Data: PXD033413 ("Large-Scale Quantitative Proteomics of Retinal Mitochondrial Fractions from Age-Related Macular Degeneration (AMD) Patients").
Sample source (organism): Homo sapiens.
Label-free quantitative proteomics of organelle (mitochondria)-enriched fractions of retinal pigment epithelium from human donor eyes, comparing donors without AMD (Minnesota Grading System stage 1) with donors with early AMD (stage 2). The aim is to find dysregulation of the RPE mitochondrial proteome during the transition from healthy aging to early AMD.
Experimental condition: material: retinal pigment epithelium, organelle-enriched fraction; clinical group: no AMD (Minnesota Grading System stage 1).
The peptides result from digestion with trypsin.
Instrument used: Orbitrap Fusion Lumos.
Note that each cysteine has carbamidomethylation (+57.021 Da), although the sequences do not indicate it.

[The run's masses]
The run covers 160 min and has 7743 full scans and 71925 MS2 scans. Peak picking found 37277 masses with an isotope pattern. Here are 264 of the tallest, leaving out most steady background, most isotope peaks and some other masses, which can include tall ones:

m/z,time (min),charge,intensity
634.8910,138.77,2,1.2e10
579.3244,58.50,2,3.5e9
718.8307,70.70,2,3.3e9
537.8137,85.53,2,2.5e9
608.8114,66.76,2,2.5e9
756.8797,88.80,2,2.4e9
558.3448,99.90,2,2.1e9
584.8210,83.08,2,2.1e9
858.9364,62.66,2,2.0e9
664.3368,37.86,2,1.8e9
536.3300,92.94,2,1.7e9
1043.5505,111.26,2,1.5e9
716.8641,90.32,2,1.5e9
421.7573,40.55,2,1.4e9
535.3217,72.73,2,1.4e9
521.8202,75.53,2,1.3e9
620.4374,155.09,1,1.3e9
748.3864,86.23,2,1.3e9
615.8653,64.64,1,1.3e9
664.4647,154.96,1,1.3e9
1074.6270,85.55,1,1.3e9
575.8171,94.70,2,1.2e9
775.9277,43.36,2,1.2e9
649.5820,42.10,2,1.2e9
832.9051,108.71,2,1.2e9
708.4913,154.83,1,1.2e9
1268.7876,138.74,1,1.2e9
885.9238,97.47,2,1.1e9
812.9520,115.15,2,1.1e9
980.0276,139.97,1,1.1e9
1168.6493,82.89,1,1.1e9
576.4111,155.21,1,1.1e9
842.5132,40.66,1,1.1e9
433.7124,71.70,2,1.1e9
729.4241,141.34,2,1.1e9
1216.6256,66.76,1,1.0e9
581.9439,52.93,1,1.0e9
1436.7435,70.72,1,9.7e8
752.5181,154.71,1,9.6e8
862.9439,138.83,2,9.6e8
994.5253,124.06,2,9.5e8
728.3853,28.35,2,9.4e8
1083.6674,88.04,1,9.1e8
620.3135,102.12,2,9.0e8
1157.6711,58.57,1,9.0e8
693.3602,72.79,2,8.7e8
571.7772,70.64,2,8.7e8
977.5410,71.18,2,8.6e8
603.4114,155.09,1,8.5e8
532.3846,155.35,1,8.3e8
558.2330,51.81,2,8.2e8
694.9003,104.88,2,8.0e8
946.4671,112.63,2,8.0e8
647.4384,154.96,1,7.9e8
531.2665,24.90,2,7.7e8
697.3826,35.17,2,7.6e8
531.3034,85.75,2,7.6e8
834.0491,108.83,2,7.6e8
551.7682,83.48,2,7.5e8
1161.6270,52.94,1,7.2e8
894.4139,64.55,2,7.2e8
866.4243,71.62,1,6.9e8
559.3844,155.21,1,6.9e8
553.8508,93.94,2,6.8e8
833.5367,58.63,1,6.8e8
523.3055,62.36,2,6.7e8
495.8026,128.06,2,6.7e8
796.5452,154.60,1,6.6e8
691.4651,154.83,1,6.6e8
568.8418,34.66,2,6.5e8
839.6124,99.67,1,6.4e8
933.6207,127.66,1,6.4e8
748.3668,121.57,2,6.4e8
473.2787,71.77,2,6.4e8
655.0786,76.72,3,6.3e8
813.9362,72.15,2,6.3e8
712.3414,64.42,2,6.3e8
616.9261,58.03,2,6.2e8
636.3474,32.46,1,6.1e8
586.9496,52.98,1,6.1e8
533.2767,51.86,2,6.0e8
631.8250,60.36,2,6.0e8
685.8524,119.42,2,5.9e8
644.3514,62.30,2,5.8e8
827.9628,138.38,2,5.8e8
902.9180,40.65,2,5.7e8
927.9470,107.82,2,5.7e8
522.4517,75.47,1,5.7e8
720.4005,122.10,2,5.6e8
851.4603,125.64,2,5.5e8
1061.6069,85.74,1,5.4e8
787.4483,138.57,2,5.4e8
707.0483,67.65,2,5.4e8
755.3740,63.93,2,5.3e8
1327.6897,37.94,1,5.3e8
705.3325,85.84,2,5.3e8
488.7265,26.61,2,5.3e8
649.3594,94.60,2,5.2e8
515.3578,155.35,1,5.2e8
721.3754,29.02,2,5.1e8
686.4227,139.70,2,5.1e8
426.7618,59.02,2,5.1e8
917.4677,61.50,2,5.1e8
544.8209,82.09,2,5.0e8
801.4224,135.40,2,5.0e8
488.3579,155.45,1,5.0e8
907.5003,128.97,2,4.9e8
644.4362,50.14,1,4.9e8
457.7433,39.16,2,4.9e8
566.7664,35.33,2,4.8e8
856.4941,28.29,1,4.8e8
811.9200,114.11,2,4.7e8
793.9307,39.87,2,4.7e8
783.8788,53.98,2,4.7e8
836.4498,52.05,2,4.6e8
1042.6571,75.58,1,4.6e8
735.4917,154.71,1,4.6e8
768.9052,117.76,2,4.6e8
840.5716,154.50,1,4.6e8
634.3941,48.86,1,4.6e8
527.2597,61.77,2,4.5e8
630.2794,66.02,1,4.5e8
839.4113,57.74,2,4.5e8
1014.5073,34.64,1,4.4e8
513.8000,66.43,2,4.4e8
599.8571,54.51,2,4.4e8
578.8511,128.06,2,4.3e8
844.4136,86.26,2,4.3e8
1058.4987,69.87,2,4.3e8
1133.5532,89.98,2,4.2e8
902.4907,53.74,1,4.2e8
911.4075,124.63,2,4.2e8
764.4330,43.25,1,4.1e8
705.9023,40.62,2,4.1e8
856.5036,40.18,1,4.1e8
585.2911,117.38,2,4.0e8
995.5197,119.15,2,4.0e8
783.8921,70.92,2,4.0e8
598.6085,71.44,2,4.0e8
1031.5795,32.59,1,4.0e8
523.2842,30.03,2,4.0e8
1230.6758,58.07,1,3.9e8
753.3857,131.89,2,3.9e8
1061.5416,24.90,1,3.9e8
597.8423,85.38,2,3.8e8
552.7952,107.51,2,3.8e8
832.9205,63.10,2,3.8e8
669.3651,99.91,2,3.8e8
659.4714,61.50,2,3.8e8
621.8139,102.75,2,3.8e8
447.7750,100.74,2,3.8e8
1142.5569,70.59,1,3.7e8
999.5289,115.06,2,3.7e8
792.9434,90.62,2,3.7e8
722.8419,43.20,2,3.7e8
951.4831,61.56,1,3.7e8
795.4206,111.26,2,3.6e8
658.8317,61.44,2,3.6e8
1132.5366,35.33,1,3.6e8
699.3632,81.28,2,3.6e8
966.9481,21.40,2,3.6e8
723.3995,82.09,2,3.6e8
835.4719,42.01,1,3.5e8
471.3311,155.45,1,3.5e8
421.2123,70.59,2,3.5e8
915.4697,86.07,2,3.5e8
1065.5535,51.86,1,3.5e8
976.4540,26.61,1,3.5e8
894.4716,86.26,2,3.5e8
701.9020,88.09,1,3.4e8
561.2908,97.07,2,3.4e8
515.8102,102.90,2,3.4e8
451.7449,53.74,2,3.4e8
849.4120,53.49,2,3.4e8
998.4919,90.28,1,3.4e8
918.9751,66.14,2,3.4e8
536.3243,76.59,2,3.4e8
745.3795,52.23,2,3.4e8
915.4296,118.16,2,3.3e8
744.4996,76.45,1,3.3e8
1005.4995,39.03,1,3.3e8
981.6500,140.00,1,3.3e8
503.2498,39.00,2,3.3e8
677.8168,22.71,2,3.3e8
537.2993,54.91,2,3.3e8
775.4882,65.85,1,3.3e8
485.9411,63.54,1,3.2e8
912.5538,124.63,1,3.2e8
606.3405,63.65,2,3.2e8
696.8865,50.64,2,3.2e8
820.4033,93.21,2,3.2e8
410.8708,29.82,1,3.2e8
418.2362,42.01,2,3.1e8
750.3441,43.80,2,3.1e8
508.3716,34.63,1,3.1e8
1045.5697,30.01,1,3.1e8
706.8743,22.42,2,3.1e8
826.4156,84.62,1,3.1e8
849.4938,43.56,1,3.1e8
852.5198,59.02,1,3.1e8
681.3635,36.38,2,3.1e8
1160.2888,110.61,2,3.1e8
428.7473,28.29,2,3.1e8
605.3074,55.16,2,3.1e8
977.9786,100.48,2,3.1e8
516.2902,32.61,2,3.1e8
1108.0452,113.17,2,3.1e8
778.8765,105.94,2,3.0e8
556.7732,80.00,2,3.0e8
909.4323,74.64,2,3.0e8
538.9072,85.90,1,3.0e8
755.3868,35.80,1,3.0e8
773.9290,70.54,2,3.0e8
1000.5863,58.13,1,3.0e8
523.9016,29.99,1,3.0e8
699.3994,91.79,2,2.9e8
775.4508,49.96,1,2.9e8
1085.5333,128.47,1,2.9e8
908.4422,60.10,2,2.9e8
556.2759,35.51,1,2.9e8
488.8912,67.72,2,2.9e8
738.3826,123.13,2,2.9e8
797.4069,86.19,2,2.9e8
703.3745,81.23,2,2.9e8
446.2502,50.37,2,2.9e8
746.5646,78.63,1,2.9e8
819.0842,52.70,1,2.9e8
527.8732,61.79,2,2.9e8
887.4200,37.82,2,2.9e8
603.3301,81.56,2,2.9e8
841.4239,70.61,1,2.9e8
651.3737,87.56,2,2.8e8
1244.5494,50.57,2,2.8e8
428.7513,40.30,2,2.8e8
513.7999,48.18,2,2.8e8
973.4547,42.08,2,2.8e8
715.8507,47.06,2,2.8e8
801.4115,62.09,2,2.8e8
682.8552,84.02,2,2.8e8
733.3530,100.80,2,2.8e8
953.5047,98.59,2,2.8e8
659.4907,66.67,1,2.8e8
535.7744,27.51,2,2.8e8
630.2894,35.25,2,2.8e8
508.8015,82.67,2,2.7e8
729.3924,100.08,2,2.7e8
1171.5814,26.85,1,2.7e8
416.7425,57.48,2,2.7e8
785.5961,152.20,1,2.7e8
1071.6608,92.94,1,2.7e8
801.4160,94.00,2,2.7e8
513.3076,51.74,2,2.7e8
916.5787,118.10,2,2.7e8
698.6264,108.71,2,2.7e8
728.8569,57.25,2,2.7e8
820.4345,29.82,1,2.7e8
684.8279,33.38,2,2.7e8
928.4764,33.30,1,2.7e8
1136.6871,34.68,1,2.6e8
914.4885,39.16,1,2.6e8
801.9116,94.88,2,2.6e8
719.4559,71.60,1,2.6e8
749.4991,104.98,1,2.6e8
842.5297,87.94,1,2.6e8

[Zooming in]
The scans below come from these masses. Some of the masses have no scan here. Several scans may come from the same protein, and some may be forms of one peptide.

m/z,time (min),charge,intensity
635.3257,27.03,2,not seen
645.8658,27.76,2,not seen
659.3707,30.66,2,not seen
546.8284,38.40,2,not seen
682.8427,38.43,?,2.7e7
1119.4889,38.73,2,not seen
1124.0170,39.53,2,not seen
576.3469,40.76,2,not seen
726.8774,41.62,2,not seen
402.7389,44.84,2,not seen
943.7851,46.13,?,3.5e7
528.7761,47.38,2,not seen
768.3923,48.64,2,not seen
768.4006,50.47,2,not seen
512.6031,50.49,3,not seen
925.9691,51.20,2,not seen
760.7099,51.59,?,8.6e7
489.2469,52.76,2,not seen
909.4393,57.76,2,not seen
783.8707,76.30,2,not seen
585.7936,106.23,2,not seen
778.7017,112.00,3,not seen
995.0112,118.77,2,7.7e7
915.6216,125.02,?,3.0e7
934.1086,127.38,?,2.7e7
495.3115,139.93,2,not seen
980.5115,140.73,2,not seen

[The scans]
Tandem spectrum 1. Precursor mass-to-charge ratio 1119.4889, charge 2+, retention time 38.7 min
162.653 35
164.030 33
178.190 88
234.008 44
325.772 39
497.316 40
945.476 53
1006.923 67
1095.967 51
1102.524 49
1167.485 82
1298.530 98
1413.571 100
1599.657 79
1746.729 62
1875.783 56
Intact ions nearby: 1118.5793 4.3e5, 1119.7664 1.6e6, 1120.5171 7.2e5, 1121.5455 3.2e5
Proposed sequence: PKHEFSVDMTCGGCAEAVSR - 0.90
Source protein: Copper transport protein ATOX1 (ATOX1, O00244)
Peaks accounted for: y11 at 1167.485, y12 at 1298.530, y13 at 1413.571, y15 at 1599.657, y16 at 1746.729, y17 at 1875.783, y18(2+) at 1006.923

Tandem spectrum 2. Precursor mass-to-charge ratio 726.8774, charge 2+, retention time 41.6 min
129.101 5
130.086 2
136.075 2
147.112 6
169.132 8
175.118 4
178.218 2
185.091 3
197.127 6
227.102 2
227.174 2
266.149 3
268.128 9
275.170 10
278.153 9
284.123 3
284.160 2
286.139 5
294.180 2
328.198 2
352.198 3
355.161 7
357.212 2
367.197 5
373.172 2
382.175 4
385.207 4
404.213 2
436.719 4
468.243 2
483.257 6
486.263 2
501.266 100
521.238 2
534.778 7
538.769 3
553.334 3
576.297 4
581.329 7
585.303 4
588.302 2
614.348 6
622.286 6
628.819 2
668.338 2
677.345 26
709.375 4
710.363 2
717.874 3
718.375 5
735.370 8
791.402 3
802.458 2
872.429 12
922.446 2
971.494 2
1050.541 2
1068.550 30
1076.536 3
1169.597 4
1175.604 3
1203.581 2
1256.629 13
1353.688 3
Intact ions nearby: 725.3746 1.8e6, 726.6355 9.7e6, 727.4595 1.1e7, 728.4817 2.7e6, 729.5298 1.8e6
Proposed sequence: VPSTPVHLTNEMK - 0.99
Source protein: Tyrosine-protein phosphatase non-receptor type 13 (PTPN13, Q12923)
Peaks accounted for: y1 at 147.112, y2 at 278.153, y4 at 521.238, y5 at 622.286, y6 at 735.370, y7 at 872.429, y7(2+) at 436.719, y8 at 971.494, y9 at 1068.550, y9(2+) at 534.778, y10 at 1169.597, y10(2+) at 585.303, y11 at 1256.629, y11(2+) at 628.819, y12 at 1353.688, y12(2+) at 677.345, b2 at 197.127, b3 at 284.160, b4 at 385.207, b6 at 581.329, b11 at 1175.604, b11(2+) at 588.302, y1-H2O at 129.101, y1-NH3 at 130.086, y9-H2O at 1050.541, y10-H2O(2+) at 576.297, y12-H2O(2+) at 668.338, b3-H2O at 266.149, b4-H2O at 367.197, a2 at 169.132, a4 at 357.212, a6 at 553.334, precursor-H2O(2+) at 717.874, internal PS at 185.091, internal PST-H2O at 268.128, internal PST at 286.139, internal HLT at 352.198, precursor-H2O(2+)+i at 718.375

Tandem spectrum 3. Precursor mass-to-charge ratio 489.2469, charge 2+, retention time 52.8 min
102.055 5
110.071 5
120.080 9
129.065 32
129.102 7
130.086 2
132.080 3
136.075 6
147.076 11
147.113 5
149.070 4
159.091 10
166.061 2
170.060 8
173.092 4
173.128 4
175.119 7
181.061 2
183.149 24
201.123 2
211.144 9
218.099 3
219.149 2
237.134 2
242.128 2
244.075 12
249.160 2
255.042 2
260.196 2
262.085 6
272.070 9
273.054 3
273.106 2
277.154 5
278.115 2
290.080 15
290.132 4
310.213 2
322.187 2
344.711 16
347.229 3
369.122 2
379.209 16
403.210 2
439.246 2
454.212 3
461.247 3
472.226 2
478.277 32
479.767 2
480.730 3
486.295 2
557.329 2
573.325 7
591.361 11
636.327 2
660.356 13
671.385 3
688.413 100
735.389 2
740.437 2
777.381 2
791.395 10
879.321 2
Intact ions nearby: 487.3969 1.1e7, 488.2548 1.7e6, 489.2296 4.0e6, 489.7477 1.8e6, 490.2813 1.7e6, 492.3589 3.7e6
Proposed sequence: ECPIVGFR - 0.99
Source protein: Utrophin (UTRN, P46939)
Peaks accounted for: y1 at 175.119, y2 at 322.187, y3 at 379.209, y4 at 478.277, y5 at 591.361, y6 at 688.413, y6(2+) at 344.711, b2 at 290.080, y4-NH3 at 461.247, y6-NH3 at 671.385, b2-H2O at 272.070, b3-H2O at 369.122, a1 at 102.055, a2 at 262.085, precursor-NH3(2+) at 480.730, internal PI-CO at 183.149, internal PI at 211.144, internal PIV at 310.213, F immonium at 120.080

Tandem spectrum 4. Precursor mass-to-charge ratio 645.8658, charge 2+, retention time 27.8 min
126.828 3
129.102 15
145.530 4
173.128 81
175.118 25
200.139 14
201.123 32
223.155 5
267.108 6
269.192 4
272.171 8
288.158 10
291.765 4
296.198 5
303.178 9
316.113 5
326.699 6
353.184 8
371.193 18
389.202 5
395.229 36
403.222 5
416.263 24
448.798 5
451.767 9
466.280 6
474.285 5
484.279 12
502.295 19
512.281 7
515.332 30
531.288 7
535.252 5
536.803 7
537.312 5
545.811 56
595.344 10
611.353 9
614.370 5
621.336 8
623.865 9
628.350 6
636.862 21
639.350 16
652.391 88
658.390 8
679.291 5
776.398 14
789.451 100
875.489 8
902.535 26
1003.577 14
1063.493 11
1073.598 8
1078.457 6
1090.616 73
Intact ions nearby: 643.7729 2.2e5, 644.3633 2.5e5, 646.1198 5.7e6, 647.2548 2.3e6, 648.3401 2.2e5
Proposed sequence: TVSTLHHVLQR - 0.99
Source protein: Pyridoxal kinase (PDXK, O00764)
Peaks accounted for: y1 at 175.118, y2 at 303.178, y3 at 416.263, y4 at 515.332, y5 at 652.391, y5(2+) at 326.699, y6 at 789.451, y6(2+) at 395.229, y7 at 902.535, y7(2+) at 451.767, y8 at 1003.577, y9 at 1090.616, y9(2+) at 545.811, y10(2+) at 595.344, b2 at 201.123, b3 at 288.158, b4 at 389.202, b5 at 502.295, b6 at 639.350, b7 at 776.398, b8 at 875.489, y9-NH3 at 1073.598, y9-H2O(2+) at 536.803, b4-H2O at 371.193, b5-H2O at 484.279, b6-H2O at 621.336, a2 at 173.128, a6 at 611.353, precursor-H2O(2+) at 636.862

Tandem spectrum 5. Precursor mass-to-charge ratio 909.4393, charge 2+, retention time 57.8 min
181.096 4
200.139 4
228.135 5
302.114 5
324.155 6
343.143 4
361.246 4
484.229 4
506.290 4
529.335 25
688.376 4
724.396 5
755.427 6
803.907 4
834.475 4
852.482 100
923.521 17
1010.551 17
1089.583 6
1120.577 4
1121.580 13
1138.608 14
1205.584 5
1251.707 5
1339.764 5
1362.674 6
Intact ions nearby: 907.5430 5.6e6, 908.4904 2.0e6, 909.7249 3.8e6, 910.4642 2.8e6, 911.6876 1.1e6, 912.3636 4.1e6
Proposed sequence: TSMCSIQSAPPEPATLK - 0.99
Source protein: Calpastatin (CAST, P20810)
Peaks accounted for: y3 at 361.246, y5 at 529.335, y7 at 755.427, y8 at 852.482, y9 at 923.521, y10 at 1010.551, y11 at 1138.608, y12 at 1251.707, y8-H2O at 834.475, y11-NH3 at 1121.580, b3-H2O at 302.114, internal PPE at 324.155

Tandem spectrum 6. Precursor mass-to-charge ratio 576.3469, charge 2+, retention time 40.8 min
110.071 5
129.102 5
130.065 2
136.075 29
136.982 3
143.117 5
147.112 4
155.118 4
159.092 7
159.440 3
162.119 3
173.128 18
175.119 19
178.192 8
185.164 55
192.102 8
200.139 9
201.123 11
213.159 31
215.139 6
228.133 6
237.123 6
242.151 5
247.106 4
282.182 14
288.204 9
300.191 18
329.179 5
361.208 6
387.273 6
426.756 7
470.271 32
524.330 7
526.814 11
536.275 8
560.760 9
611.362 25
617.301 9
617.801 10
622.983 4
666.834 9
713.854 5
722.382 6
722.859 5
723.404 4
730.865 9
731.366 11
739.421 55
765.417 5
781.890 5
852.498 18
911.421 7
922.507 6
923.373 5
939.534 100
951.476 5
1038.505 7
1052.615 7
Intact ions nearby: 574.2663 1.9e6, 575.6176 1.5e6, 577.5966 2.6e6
Proposed sequence: VLSIQSHVIR - 0.99
Source protein: Pyridoxal kinase (PDXK, O00764)
Peaks accounted for: y1 at 175.119, y2 at 288.204, y3 at 387.273, y4 at 524.330, y5 at 611.362, y6 at 739.421, y7 at 852.498, y7(2+) at 426.756, y8 at 939.534, y8(2+) at 470.271, y9 at 1052.615, y9(2+) at 526.814, b2 at 213.159, b3 at 300.191, b7 at 765.417, y6-H2O(2+) at 361.208, y8-NH3 at 922.507, b3-H2O at 282.182, a2 at 185.164, internal LS-CO at 173.128, internal LS at 201.123, internal IQ at 242.151, internal SIQ at 329.179, H immonium at 110.071

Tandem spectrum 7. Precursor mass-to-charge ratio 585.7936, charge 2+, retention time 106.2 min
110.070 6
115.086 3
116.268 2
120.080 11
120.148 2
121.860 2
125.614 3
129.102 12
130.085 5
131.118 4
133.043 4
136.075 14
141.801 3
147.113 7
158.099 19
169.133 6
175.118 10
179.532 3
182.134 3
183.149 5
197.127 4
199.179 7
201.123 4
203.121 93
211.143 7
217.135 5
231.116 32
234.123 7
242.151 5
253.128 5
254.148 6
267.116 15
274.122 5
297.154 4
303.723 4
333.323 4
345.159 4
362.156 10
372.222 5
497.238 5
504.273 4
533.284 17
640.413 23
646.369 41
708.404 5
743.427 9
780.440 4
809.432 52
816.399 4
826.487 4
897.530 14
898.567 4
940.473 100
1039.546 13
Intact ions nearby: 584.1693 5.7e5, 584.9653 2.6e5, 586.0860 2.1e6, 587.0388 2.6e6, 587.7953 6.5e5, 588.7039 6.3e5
Proposed sequence: MVMYLNMLR - 0.99
Source protein: Sorting nexin-27 (SNX27, Q96L92)
Peaks accounted for: y1 at 175.118, y4 at 533.284, y5 at 646.369, y6 at 809.432, y7 at 940.473, y8 at 1039.546, b2 at 231.116, b3 at 362.156, a2 at 203.121, Y immonium at 136.075

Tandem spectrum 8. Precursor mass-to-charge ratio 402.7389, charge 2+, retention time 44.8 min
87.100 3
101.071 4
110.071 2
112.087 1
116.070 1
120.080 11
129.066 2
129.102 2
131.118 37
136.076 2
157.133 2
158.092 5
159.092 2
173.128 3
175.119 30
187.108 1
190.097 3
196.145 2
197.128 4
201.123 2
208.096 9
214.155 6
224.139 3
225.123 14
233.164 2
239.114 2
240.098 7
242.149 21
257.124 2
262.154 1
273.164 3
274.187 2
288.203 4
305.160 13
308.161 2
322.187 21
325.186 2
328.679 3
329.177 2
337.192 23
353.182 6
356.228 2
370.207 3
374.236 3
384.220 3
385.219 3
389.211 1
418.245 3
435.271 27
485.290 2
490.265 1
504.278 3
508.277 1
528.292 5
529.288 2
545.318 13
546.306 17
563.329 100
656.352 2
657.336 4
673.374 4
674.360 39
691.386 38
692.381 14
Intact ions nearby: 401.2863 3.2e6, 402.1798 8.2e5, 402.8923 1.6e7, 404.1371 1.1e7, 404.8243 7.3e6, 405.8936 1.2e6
Proposed sequence: unidentified

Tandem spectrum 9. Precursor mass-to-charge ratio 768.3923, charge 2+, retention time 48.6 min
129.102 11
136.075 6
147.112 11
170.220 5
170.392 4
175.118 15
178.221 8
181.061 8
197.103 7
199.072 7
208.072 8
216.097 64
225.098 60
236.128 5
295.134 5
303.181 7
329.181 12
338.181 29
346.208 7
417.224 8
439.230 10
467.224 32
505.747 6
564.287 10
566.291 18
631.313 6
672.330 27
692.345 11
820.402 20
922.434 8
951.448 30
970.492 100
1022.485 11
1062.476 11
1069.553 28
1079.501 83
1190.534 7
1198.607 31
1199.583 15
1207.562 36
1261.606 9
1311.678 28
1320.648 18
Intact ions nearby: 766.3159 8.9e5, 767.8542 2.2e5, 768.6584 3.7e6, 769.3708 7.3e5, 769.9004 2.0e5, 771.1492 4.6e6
Proposed sequence: SHLEVPLEENVNR - 0.99
Source protein: Coiled-coil domain-containing protein 124 (CCDC124, Q96CT7)
Peaks accounted for: y1 at 175.118, y5 at 631.313, y8 at 970.492, y9 at 1069.553, y10 at 1198.607, y11 at 1311.678, b2 at 225.098, b3 at 338.181, b4 at 467.224, b5 at 566.291, b12-H2O(2+) at 672.330, a2 at 197.103, a4 at 439.230
Likely also present: SQLQGAMQQFNQR, 2+, precursor 768.37. Ions: b2 at 216.097, b3 at 329.181, y4 at 564.287, y5 at 692.345, y6 at 820.402, y7 at 951.448, y8 at 1022.485, y9 at 1079.501, y10 at 1207.562, y11 at 1320.648

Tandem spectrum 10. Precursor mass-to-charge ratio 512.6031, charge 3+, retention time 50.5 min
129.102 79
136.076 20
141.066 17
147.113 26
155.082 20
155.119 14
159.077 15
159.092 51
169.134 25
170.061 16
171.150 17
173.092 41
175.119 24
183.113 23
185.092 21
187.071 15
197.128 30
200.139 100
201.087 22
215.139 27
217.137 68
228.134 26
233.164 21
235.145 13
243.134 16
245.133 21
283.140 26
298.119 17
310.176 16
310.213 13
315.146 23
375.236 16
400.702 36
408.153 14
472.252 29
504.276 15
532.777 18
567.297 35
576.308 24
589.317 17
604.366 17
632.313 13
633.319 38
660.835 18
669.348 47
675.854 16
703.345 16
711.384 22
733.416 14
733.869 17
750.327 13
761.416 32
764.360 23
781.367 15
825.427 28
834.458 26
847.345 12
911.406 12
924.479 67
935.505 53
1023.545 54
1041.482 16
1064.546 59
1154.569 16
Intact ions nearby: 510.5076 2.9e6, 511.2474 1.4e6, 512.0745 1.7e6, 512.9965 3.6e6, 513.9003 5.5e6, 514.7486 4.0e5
Proposed sequence: NLMIETTEDTIKK - 0.99
Source protein: RNA-binding protein 47 (RBM47, A0AV96)
Peaks accounted for: y1 at 147.113, y5 at 604.366, y6 at 733.416, y7 at 834.458, y8 at 935.505, y9 at 1064.546, y9(2+) at 532.777, y10(2+) at 589.317, y12(2+) at 711.384, b2 at 228.134, y1-H2O at 129.102, a2 at 200.139
Likely also present: AEWQVYKEEISR, 3+, precursor 513.26. Ions: y1 at 175.119, b2 at 201.087, y3 at 375.236, y4 at 504.276, y5 at 633.319, y6 at 761.416, y7 at 924.479, y8 at 1023.545

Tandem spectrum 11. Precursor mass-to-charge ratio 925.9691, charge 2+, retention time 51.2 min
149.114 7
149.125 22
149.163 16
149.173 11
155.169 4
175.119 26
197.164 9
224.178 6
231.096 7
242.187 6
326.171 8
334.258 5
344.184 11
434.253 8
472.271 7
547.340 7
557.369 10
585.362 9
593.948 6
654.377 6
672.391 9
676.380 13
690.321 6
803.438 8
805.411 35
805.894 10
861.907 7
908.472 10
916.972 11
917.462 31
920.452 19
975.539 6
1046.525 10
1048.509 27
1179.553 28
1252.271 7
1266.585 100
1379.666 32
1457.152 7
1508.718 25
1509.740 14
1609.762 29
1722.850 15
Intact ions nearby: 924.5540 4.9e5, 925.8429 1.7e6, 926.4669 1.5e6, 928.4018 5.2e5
Proposed sequence: KLTELSMQDEELMKR - 0.99
Source protein: Mitochondrial import inner membrane translocase subunit Tim10 (TIMM10, P62072)
Peaks accounted for: y1 at 175.119, y3 at 434.253, y4 at 547.340, y5 at 676.380, y6 at 805.411, y7 at 920.452, y8 at 1048.509, y9 at 1179.553, y10 at 1266.585, y11 at 1379.666, y12 at 1508.718, y13 at 1609.762, y14 at 1722.850, b2 at 242.187, b4 at 472.271, b5 at 585.362, b6 at 672.391, b7 at 803.438, b9 at 1046.525, b2-H2O at 224.178, b6-H2O at 654.377, a5 at 557.369, precursor-H2O(2+) at 916.972, precursor-NH3(2+) at 917.462, internal TE at 231.096, internal LTE-H2O at 326.171, internal LTE at 344.184

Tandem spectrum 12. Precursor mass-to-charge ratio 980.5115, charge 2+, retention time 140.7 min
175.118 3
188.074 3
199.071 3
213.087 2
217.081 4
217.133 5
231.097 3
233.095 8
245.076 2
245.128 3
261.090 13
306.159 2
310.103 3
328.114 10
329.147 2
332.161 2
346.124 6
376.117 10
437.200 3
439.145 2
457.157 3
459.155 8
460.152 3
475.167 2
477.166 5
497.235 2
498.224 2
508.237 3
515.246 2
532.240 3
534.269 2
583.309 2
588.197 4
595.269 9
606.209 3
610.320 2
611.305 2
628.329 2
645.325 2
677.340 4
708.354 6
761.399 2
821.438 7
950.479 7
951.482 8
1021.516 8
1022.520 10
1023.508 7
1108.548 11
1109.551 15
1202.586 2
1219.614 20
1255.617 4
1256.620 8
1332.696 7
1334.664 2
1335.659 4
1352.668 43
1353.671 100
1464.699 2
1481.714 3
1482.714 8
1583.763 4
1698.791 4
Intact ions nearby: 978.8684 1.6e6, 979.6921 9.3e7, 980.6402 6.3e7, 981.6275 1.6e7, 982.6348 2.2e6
Proposed sequence: ISVN[Deamidated]NVLPVFDNLMQQK - 0.50; else ISVNN[Deamidated]VLPVFDNLMQQK - 0.20
The doubt is over which residue is modified.
Source protein: Cathepsin D (CTSD, P07339), if the peptide is right
Peaks accounted for (best match): y4 at 534.269, y6 at 761.399, y8 at 1023.508, y10 at 1219.614, y10(2+) at 610.320, y11 at 1332.696, b6 at 628.329, y10-NH3 at 1202.586, b6-NH3 at 611.305, b8-NH3 at 821.438

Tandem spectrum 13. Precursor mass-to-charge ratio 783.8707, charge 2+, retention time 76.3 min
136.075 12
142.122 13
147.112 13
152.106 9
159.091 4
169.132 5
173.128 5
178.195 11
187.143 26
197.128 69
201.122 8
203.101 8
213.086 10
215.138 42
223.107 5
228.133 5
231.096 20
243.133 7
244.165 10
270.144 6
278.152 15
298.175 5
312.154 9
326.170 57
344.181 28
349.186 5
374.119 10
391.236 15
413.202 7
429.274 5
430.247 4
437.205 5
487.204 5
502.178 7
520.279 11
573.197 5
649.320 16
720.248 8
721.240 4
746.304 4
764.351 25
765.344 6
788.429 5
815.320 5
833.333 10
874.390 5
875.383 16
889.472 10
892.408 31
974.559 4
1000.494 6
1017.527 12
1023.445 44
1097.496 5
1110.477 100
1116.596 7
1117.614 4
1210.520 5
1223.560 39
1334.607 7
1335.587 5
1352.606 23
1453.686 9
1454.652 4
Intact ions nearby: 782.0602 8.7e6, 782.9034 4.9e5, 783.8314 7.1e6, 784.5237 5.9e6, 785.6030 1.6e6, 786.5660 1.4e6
Proposed sequence: LTELSMQDEELMK - 0.99
Source protein: Mitochondrial import inner membrane translocase subunit Tim10 (TIMM10, P62072)
Peaks accounted for: y1 at 147.112, y2 at 278.152, y3 at 391.236, y4 at 520.279, y5 at 649.320, y6 at 764.351, y7 at 892.408, y8 at 1023.445, y9 at 1110.477, y10 at 1223.560, y11 at 1352.606, b2 at 215.138, b3 at 344.181, y7-H2O at 874.390, y7-NH3 at 875.383, y11-NH3 at 1335.587, b2-H2O at 197.128, b3-H2O at 326.170, a2 at 187.143, internal TE-CO at 203.101, internal TE-H2O at 213.086, internal TE at 231.096, internal EL at 243.133, internal DEE at 374.119, internal DEEL at 487.204, internal QDEE at 502.178
Likely also present: ISSYVQTGISTWPK, 2+, precursor 783.91. Ions: b2 at 201.122, y2 at 244.165, y7 at 788.429, y8 at 889.472, y9 at 1017.527, y10 at 1116.596

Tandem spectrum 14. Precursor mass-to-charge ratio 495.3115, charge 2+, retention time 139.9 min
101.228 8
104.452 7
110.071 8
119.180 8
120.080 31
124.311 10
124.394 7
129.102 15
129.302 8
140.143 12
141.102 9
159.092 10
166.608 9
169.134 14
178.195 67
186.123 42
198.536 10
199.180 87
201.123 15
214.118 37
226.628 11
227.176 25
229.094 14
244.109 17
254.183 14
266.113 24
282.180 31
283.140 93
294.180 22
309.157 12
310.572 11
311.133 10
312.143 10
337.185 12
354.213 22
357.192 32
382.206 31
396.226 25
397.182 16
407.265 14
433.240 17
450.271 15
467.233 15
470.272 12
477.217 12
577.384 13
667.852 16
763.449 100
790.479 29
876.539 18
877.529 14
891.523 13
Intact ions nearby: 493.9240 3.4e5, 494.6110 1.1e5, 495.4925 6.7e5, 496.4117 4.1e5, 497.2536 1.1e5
Proposed sequence: LLGWLLFK - 0.98
Source protein: Polyprenol dehydrogenase (DHRSX, Q8N5I4)
Peaks accounted for: y2 at 294.180, y3 at 407.265, y6 at 763.449, y7 at 876.539, b2 at 227.176, b4 at 470.272, y1-H2O at 129.102, a2 at 199.180, internal LGW at 357.192, F immonium at 120.080, W immonium at 159.092

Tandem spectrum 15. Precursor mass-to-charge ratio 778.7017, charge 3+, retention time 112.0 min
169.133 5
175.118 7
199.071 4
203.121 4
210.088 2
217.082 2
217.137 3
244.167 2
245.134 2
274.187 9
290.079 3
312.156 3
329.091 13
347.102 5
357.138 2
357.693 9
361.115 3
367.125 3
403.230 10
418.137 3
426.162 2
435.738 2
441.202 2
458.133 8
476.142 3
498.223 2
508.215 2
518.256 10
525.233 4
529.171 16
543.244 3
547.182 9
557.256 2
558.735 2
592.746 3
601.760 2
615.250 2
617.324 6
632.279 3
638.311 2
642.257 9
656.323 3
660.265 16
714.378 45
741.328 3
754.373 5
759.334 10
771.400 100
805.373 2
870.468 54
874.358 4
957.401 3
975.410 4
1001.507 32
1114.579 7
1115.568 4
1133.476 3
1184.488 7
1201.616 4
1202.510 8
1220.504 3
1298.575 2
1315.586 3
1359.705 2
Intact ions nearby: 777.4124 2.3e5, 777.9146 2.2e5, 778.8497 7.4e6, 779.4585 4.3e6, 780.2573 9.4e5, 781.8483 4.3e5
Proposed sequence: EGCEAIVDTGTSLMVGPVDEVR - 0.99
Source protein: Cathepsin D (CTSD, P07339)
Peaks accounted for: y1 at 175.118, y2 at 274.187, y3 at 403.230, y4 at 518.256, y5 at 617.324, y6 at 714.378, y6(2+) at 357.693, y7 at 771.400, y8 at 870.468, y8(2+) at 435.738, y9 at 1001.507, y11 at 1201.616, y13 at 1359.705, b3 at 347.102, b4 at 476.142, b5 at 547.182, b6 at 660.265, b7 at 759.334, b8 at 874.358, b9 at 975.410, b11 at 1133.476, b12 at 1220.504, y7-NH3 at 754.373, b3-H2O at 329.091, b4-H2O at 458.133, b5-H2O at 529.171, b6-H2O at 642.257, b7-H2O at 741.328, b9-H2O at 957.401, b13-H2O at 1315.586, internal DT-H2O at 199.071, internal DT at 217.082, internal LM-CO at 217.137, internal LM at 245.134, internal CE at 290.079, internal PVD at 312.156, internal CEA at 361.115, internal GCEA at 418.137

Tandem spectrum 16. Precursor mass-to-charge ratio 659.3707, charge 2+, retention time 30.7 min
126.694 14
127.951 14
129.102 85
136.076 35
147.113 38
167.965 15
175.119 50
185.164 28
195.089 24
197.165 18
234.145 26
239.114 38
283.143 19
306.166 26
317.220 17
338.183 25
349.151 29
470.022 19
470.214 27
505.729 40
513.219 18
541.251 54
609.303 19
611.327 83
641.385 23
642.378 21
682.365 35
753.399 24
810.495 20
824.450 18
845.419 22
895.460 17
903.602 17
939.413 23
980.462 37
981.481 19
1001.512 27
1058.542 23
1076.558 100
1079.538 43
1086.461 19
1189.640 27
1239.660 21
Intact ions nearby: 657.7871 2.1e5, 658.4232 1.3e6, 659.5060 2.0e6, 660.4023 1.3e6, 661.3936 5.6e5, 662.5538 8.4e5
Proposed sequence: KITLQNTSDGIK - 0.90
Source protein: Tyrosine-protein phosphatase non-receptor type 13 (PTPN13, Q12923)
Peaks accounted for: y1 at 147.113, y3 at 317.220, y10 at 1076.558, y11 at 1189.640, b9 at 1001.512, b10 at 1058.542, y1-H2O at 129.102

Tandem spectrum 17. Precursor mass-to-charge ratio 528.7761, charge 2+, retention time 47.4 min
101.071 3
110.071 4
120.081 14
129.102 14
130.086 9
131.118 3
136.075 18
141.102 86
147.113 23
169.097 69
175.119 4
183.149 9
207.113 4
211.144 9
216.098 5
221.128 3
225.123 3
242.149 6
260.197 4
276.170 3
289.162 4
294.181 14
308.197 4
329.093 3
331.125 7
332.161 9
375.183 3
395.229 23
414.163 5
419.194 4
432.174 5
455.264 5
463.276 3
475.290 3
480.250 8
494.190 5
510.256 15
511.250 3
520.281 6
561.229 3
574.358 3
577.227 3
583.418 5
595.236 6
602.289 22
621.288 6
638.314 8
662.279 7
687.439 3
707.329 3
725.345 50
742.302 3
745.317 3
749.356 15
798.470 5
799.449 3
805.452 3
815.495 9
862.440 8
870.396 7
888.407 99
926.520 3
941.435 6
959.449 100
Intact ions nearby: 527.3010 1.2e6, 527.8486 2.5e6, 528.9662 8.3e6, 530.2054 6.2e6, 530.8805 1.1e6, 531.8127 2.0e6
Proposed sequence: PPLFPSENR - 0.85
Source protein: Transmembrane emp24 domain-containing protein 7 (TMED7, Q9Y3B3) (or a close relative)
Peaks accounted for: y1 at 175.119, y2 at 289.162, y5 at 602.289, y6 at 749.356, y6(2+) at 375.183, y7 at 862.440, y8(2+) at 480.250, b3 at 308.197, b4 at 455.264, F immonium at 120.081

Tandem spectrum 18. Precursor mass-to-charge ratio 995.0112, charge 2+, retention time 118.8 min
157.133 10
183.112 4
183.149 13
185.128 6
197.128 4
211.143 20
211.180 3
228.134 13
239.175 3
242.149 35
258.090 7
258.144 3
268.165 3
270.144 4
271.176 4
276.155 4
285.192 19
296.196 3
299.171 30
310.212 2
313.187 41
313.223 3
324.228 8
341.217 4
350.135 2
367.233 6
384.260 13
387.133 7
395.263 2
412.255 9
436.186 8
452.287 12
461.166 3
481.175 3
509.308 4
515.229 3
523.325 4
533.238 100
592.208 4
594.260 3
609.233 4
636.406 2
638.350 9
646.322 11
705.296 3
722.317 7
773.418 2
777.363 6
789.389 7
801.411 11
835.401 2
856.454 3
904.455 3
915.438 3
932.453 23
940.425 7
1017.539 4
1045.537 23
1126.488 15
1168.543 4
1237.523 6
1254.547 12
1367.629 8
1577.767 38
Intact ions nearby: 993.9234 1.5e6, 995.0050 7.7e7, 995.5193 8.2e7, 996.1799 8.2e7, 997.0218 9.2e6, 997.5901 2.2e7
Proposed sequence: AIGAVPLIQGEYMIPCEK - 0.99
Source protein: Cathepsin D (CTSD, P07339)
Peaks accounted for: y2 at 276.155, y3 at 436.186, y4 at 533.238, y5 at 646.322, y6 at 777.363, y7 at 940.425, y9 at 1126.488, y10 at 1254.547, y11 at 1367.629, y13 at 1577.767, y13(2+) at 789.389, b2 at 185.128, b3 at 242.149, b4 at 313.187, b5 at 412.255, b6 at 509.308, y2-H2O at 258.144, y4-H2O at 515.229, y10-NH3 at 1237.523, a2 at 157.133, a4 at 285.192, a5 at 384.260, internal PL-CO at 183.149, internal VP at 197.128, internal PL at 211.143, internal GAV at 228.134, internal PC at 258.090, internal AVP at 268.165, internal IQG at 299.171, internal VPL at 310.212, internal PLI at 324.228, internal IGAV at 341.217, internal GEY at 350.135, internal PCE at 387.133, internal PLIQ at 452.287, internal GEYM at 481.175, internal PLIQGE at 638.350

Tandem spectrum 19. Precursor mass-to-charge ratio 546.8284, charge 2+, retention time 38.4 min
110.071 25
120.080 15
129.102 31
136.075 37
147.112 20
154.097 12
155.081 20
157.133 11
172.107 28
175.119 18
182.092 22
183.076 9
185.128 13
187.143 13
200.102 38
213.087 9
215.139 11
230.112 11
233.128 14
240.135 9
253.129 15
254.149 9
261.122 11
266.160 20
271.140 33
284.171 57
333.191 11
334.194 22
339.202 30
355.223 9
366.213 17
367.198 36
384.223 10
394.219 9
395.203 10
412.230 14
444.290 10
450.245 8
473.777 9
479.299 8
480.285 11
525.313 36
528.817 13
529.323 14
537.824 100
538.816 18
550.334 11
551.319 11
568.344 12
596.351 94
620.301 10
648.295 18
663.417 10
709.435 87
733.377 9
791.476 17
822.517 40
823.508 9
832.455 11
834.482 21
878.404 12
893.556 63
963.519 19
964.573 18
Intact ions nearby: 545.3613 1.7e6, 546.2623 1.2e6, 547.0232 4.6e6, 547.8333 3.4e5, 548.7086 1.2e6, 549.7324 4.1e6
Proposed sequence: QAALLALQHK - 0.99
Source protein: Pericentriolar material 1 protein (PCM1, Q15154)
Peaks accounted for: y1 at 147.112, y2 at 284.171, y3 at 412.230, y4 at 525.313, y5 at 596.351, y6 at 709.435, y6(2+) at 355.223, y7 at 822.517, y8 at 893.556, b2 at 200.102, b3 at 271.140, b4 at 384.223, b6 at 568.344, b9(2+) at 473.777, y1-H2O at 129.102, y2-H2O at 266.160, y3-H2O at 394.219, y3-NH3 at 395.203, b2-H2O at 182.092, b2-NH3 at 183.076, b3-H2O at 253.129, b4-H2O at 366.213, b4-NH3 at 367.198, b5-H2O at 479.299, b5-NH3 at 480.285, b6-H2O at 550.334, b6-NH3 at 551.319, b7-H2O at 663.417, b8-H2O at 791.476, a2 at 172.107, precursor-H2O(2+) at 537.824, internal AL-CO at 157.133, internal AL at 185.128, internal ALQH at 450.245, H immonium at 110.071

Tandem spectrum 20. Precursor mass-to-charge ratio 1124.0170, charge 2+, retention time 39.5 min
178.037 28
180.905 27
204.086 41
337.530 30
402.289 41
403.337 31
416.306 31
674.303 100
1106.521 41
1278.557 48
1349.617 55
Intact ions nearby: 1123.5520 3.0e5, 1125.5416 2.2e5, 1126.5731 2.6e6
Proposed sequence: AIEGPQTNSASTSSLEPCNQR - 0.60
Source protein: A-kinase anchor protein 6 (AKAP6, Q13023), if the peptide is right
Peaks accounted for: y5 at 674.303, y11 at 1278.557, y12 at 1349.617

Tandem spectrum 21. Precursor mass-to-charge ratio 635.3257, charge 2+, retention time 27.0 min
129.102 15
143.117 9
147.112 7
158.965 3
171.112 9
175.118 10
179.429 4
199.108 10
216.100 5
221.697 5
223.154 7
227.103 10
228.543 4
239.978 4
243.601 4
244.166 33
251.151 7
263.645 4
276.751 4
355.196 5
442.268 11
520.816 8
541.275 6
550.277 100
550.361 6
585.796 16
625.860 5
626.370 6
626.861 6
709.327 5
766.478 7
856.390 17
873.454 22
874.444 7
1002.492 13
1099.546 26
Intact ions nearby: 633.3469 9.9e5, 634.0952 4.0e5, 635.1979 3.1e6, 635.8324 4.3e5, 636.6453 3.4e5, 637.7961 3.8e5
Proposed sequence: VAPEGWKEEPK - 0.99
Source protein: Tyrosine-protein phosphatase non-receptor type 13 (PTPN13, Q12923)
Peaks accounted for: y1 at 147.112, y2 at 244.166, y7 at 873.454, y8 at 1002.492, y9 at 1099.546, y9(2+) at 550.277, y10(2+) at 585.796, b2 at 171.112, y1-H2O at 129.102, y3-H2O at 355.196, y9-H2O(2+) at 541.275, a2 at 143.117, internal PE-CO at 199.108, internal PE at 227.103

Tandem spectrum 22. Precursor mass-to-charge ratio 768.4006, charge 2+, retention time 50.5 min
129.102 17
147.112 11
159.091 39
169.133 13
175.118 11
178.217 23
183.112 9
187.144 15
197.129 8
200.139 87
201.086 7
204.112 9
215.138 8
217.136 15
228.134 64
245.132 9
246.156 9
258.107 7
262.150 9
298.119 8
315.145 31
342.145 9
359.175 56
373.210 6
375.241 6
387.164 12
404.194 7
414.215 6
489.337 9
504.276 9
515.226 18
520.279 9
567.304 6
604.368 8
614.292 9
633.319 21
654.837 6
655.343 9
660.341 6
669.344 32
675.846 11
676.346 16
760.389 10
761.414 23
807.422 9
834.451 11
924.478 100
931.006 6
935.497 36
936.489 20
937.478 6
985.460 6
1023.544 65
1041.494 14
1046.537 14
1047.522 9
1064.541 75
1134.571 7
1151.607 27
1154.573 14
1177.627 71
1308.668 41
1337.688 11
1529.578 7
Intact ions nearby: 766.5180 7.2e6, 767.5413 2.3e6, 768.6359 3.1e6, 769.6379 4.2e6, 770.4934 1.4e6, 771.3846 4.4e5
The same neutral mass as scan 10, in a different charge state and at about the same time. Shared peaks include that scan's b2, y1, y5, y7, y8 and y9.
Proposed sequence: NLMIETTEDTIKK - 0.99
Source protein: RNA-binding protein 47 (RBM47, A0AV96)
Peaks accounted for: y1 at 147.112, y4 at 489.337, y5 at 604.368, y7 at 834.451, y8 at 935.497, y9 at 1064.541, y10 at 1177.627, y11 at 1308.668, y11(2+) at 654.837, b2 at 228.134, b3 at 359.175, y1-H2O at 129.102, y9-H2O at 1046.537, y9-NH3 at 1047.522, b3-NH3 at 342.145, a2 at 200.139, internal TI-CO at 187.144, internal TI-H2O at 197.129, internal TI at 215.138, internal LM-CO at 217.136, internal LM at 245.132, y11(2+)+i at 655.343
Likely also present: AEWQVYKEEISR, 2+, precursor 769.38. Ions: y1 at 175.118, b2 at 201.086, y2 at 262.150, b3 at 387.164, y4 at 504.276, b4 at 515.226, b5 at 614.292, y5 at 633.319, y6 at 761.414, y7 at 924.478, y8 at 1023.544, y9 at 1151.607, y10 at 1337.688

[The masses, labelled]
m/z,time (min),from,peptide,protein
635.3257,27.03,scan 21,VAPEGWKEEPK,PTPN13
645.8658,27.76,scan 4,TVSTLHHVLQR,PDXK
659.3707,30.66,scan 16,KITLQNTSDGIK,PTPN13
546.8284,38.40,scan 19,QAALLALQHK,PCM1
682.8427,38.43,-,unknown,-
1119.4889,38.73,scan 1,PKHEFSVDMTCGGCAEAVSR,ATOX1
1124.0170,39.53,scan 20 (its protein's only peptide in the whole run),AIEGPQTNSASTSSLEPCNQR (uncertain),"AKAP6, if the peptide is right (rests on one peptide)"
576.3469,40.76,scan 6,VLSIQSHVIR,PDXK
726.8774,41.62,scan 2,VPSTPVHLTNEMK,PTPN13
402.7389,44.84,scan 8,unknown,-
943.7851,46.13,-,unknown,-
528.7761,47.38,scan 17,PPLFPSENR,TMED7 (or a close relative)
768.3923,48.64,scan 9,SHLEVPLEENVNR,CCDC124
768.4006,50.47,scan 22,NLMIETTEDTIKK,RBM47
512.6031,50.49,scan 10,NLMIETTEDTIKK,RBM47
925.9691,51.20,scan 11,KLTELSMQDEELMKR,TIMM10
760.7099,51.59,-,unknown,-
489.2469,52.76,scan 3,ECPIVGFR,UTRN
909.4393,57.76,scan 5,TSMCSIQSAPPEPATLK,CAST
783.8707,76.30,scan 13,LTELSMQDEELMK,TIMM10
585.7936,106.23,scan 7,MVMYLNMLR,SNX27
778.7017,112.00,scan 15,EGCEAIVDTGTSLMVGPVDEVR,CTSD
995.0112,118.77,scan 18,AIGAVPLIQGEYMIPCEK,CTSD
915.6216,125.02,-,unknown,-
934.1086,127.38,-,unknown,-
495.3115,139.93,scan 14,LLGWLLFK,DHRSX
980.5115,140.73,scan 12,ISVN[Deamidated]NVLPVFDNLMQQK (only a guess),"CTSD, if the peptide is right"

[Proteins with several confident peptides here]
- Scans 2, 16 and 21: 3 peptides of Tyrosine-protein phosphatase non-receptor type 13 (PTPN13, Q12923). These scans cover residues 635-645, 832-843 and 1185-1197 of its 2485 residues.
- Scans 4 and 6: 2 peptides of Pyridoxal kinase (PDXK, O00764). These scans cover residues 7-16 and 259-269 of its 312 residues.
- Scans 11 and 13: 2 peptides of Mitochondrial import inner membrane translocase subunit Tim10 (TIMM10, P62072). These scans cover residues 68-82 of its 90 residues.
- Scans 15 and 18: 2 peptides of Cathepsin D (CTSD, P07339). These scans cover residues 288-309 and 314-331 of its 412 residues. Scan 12 may belong here too.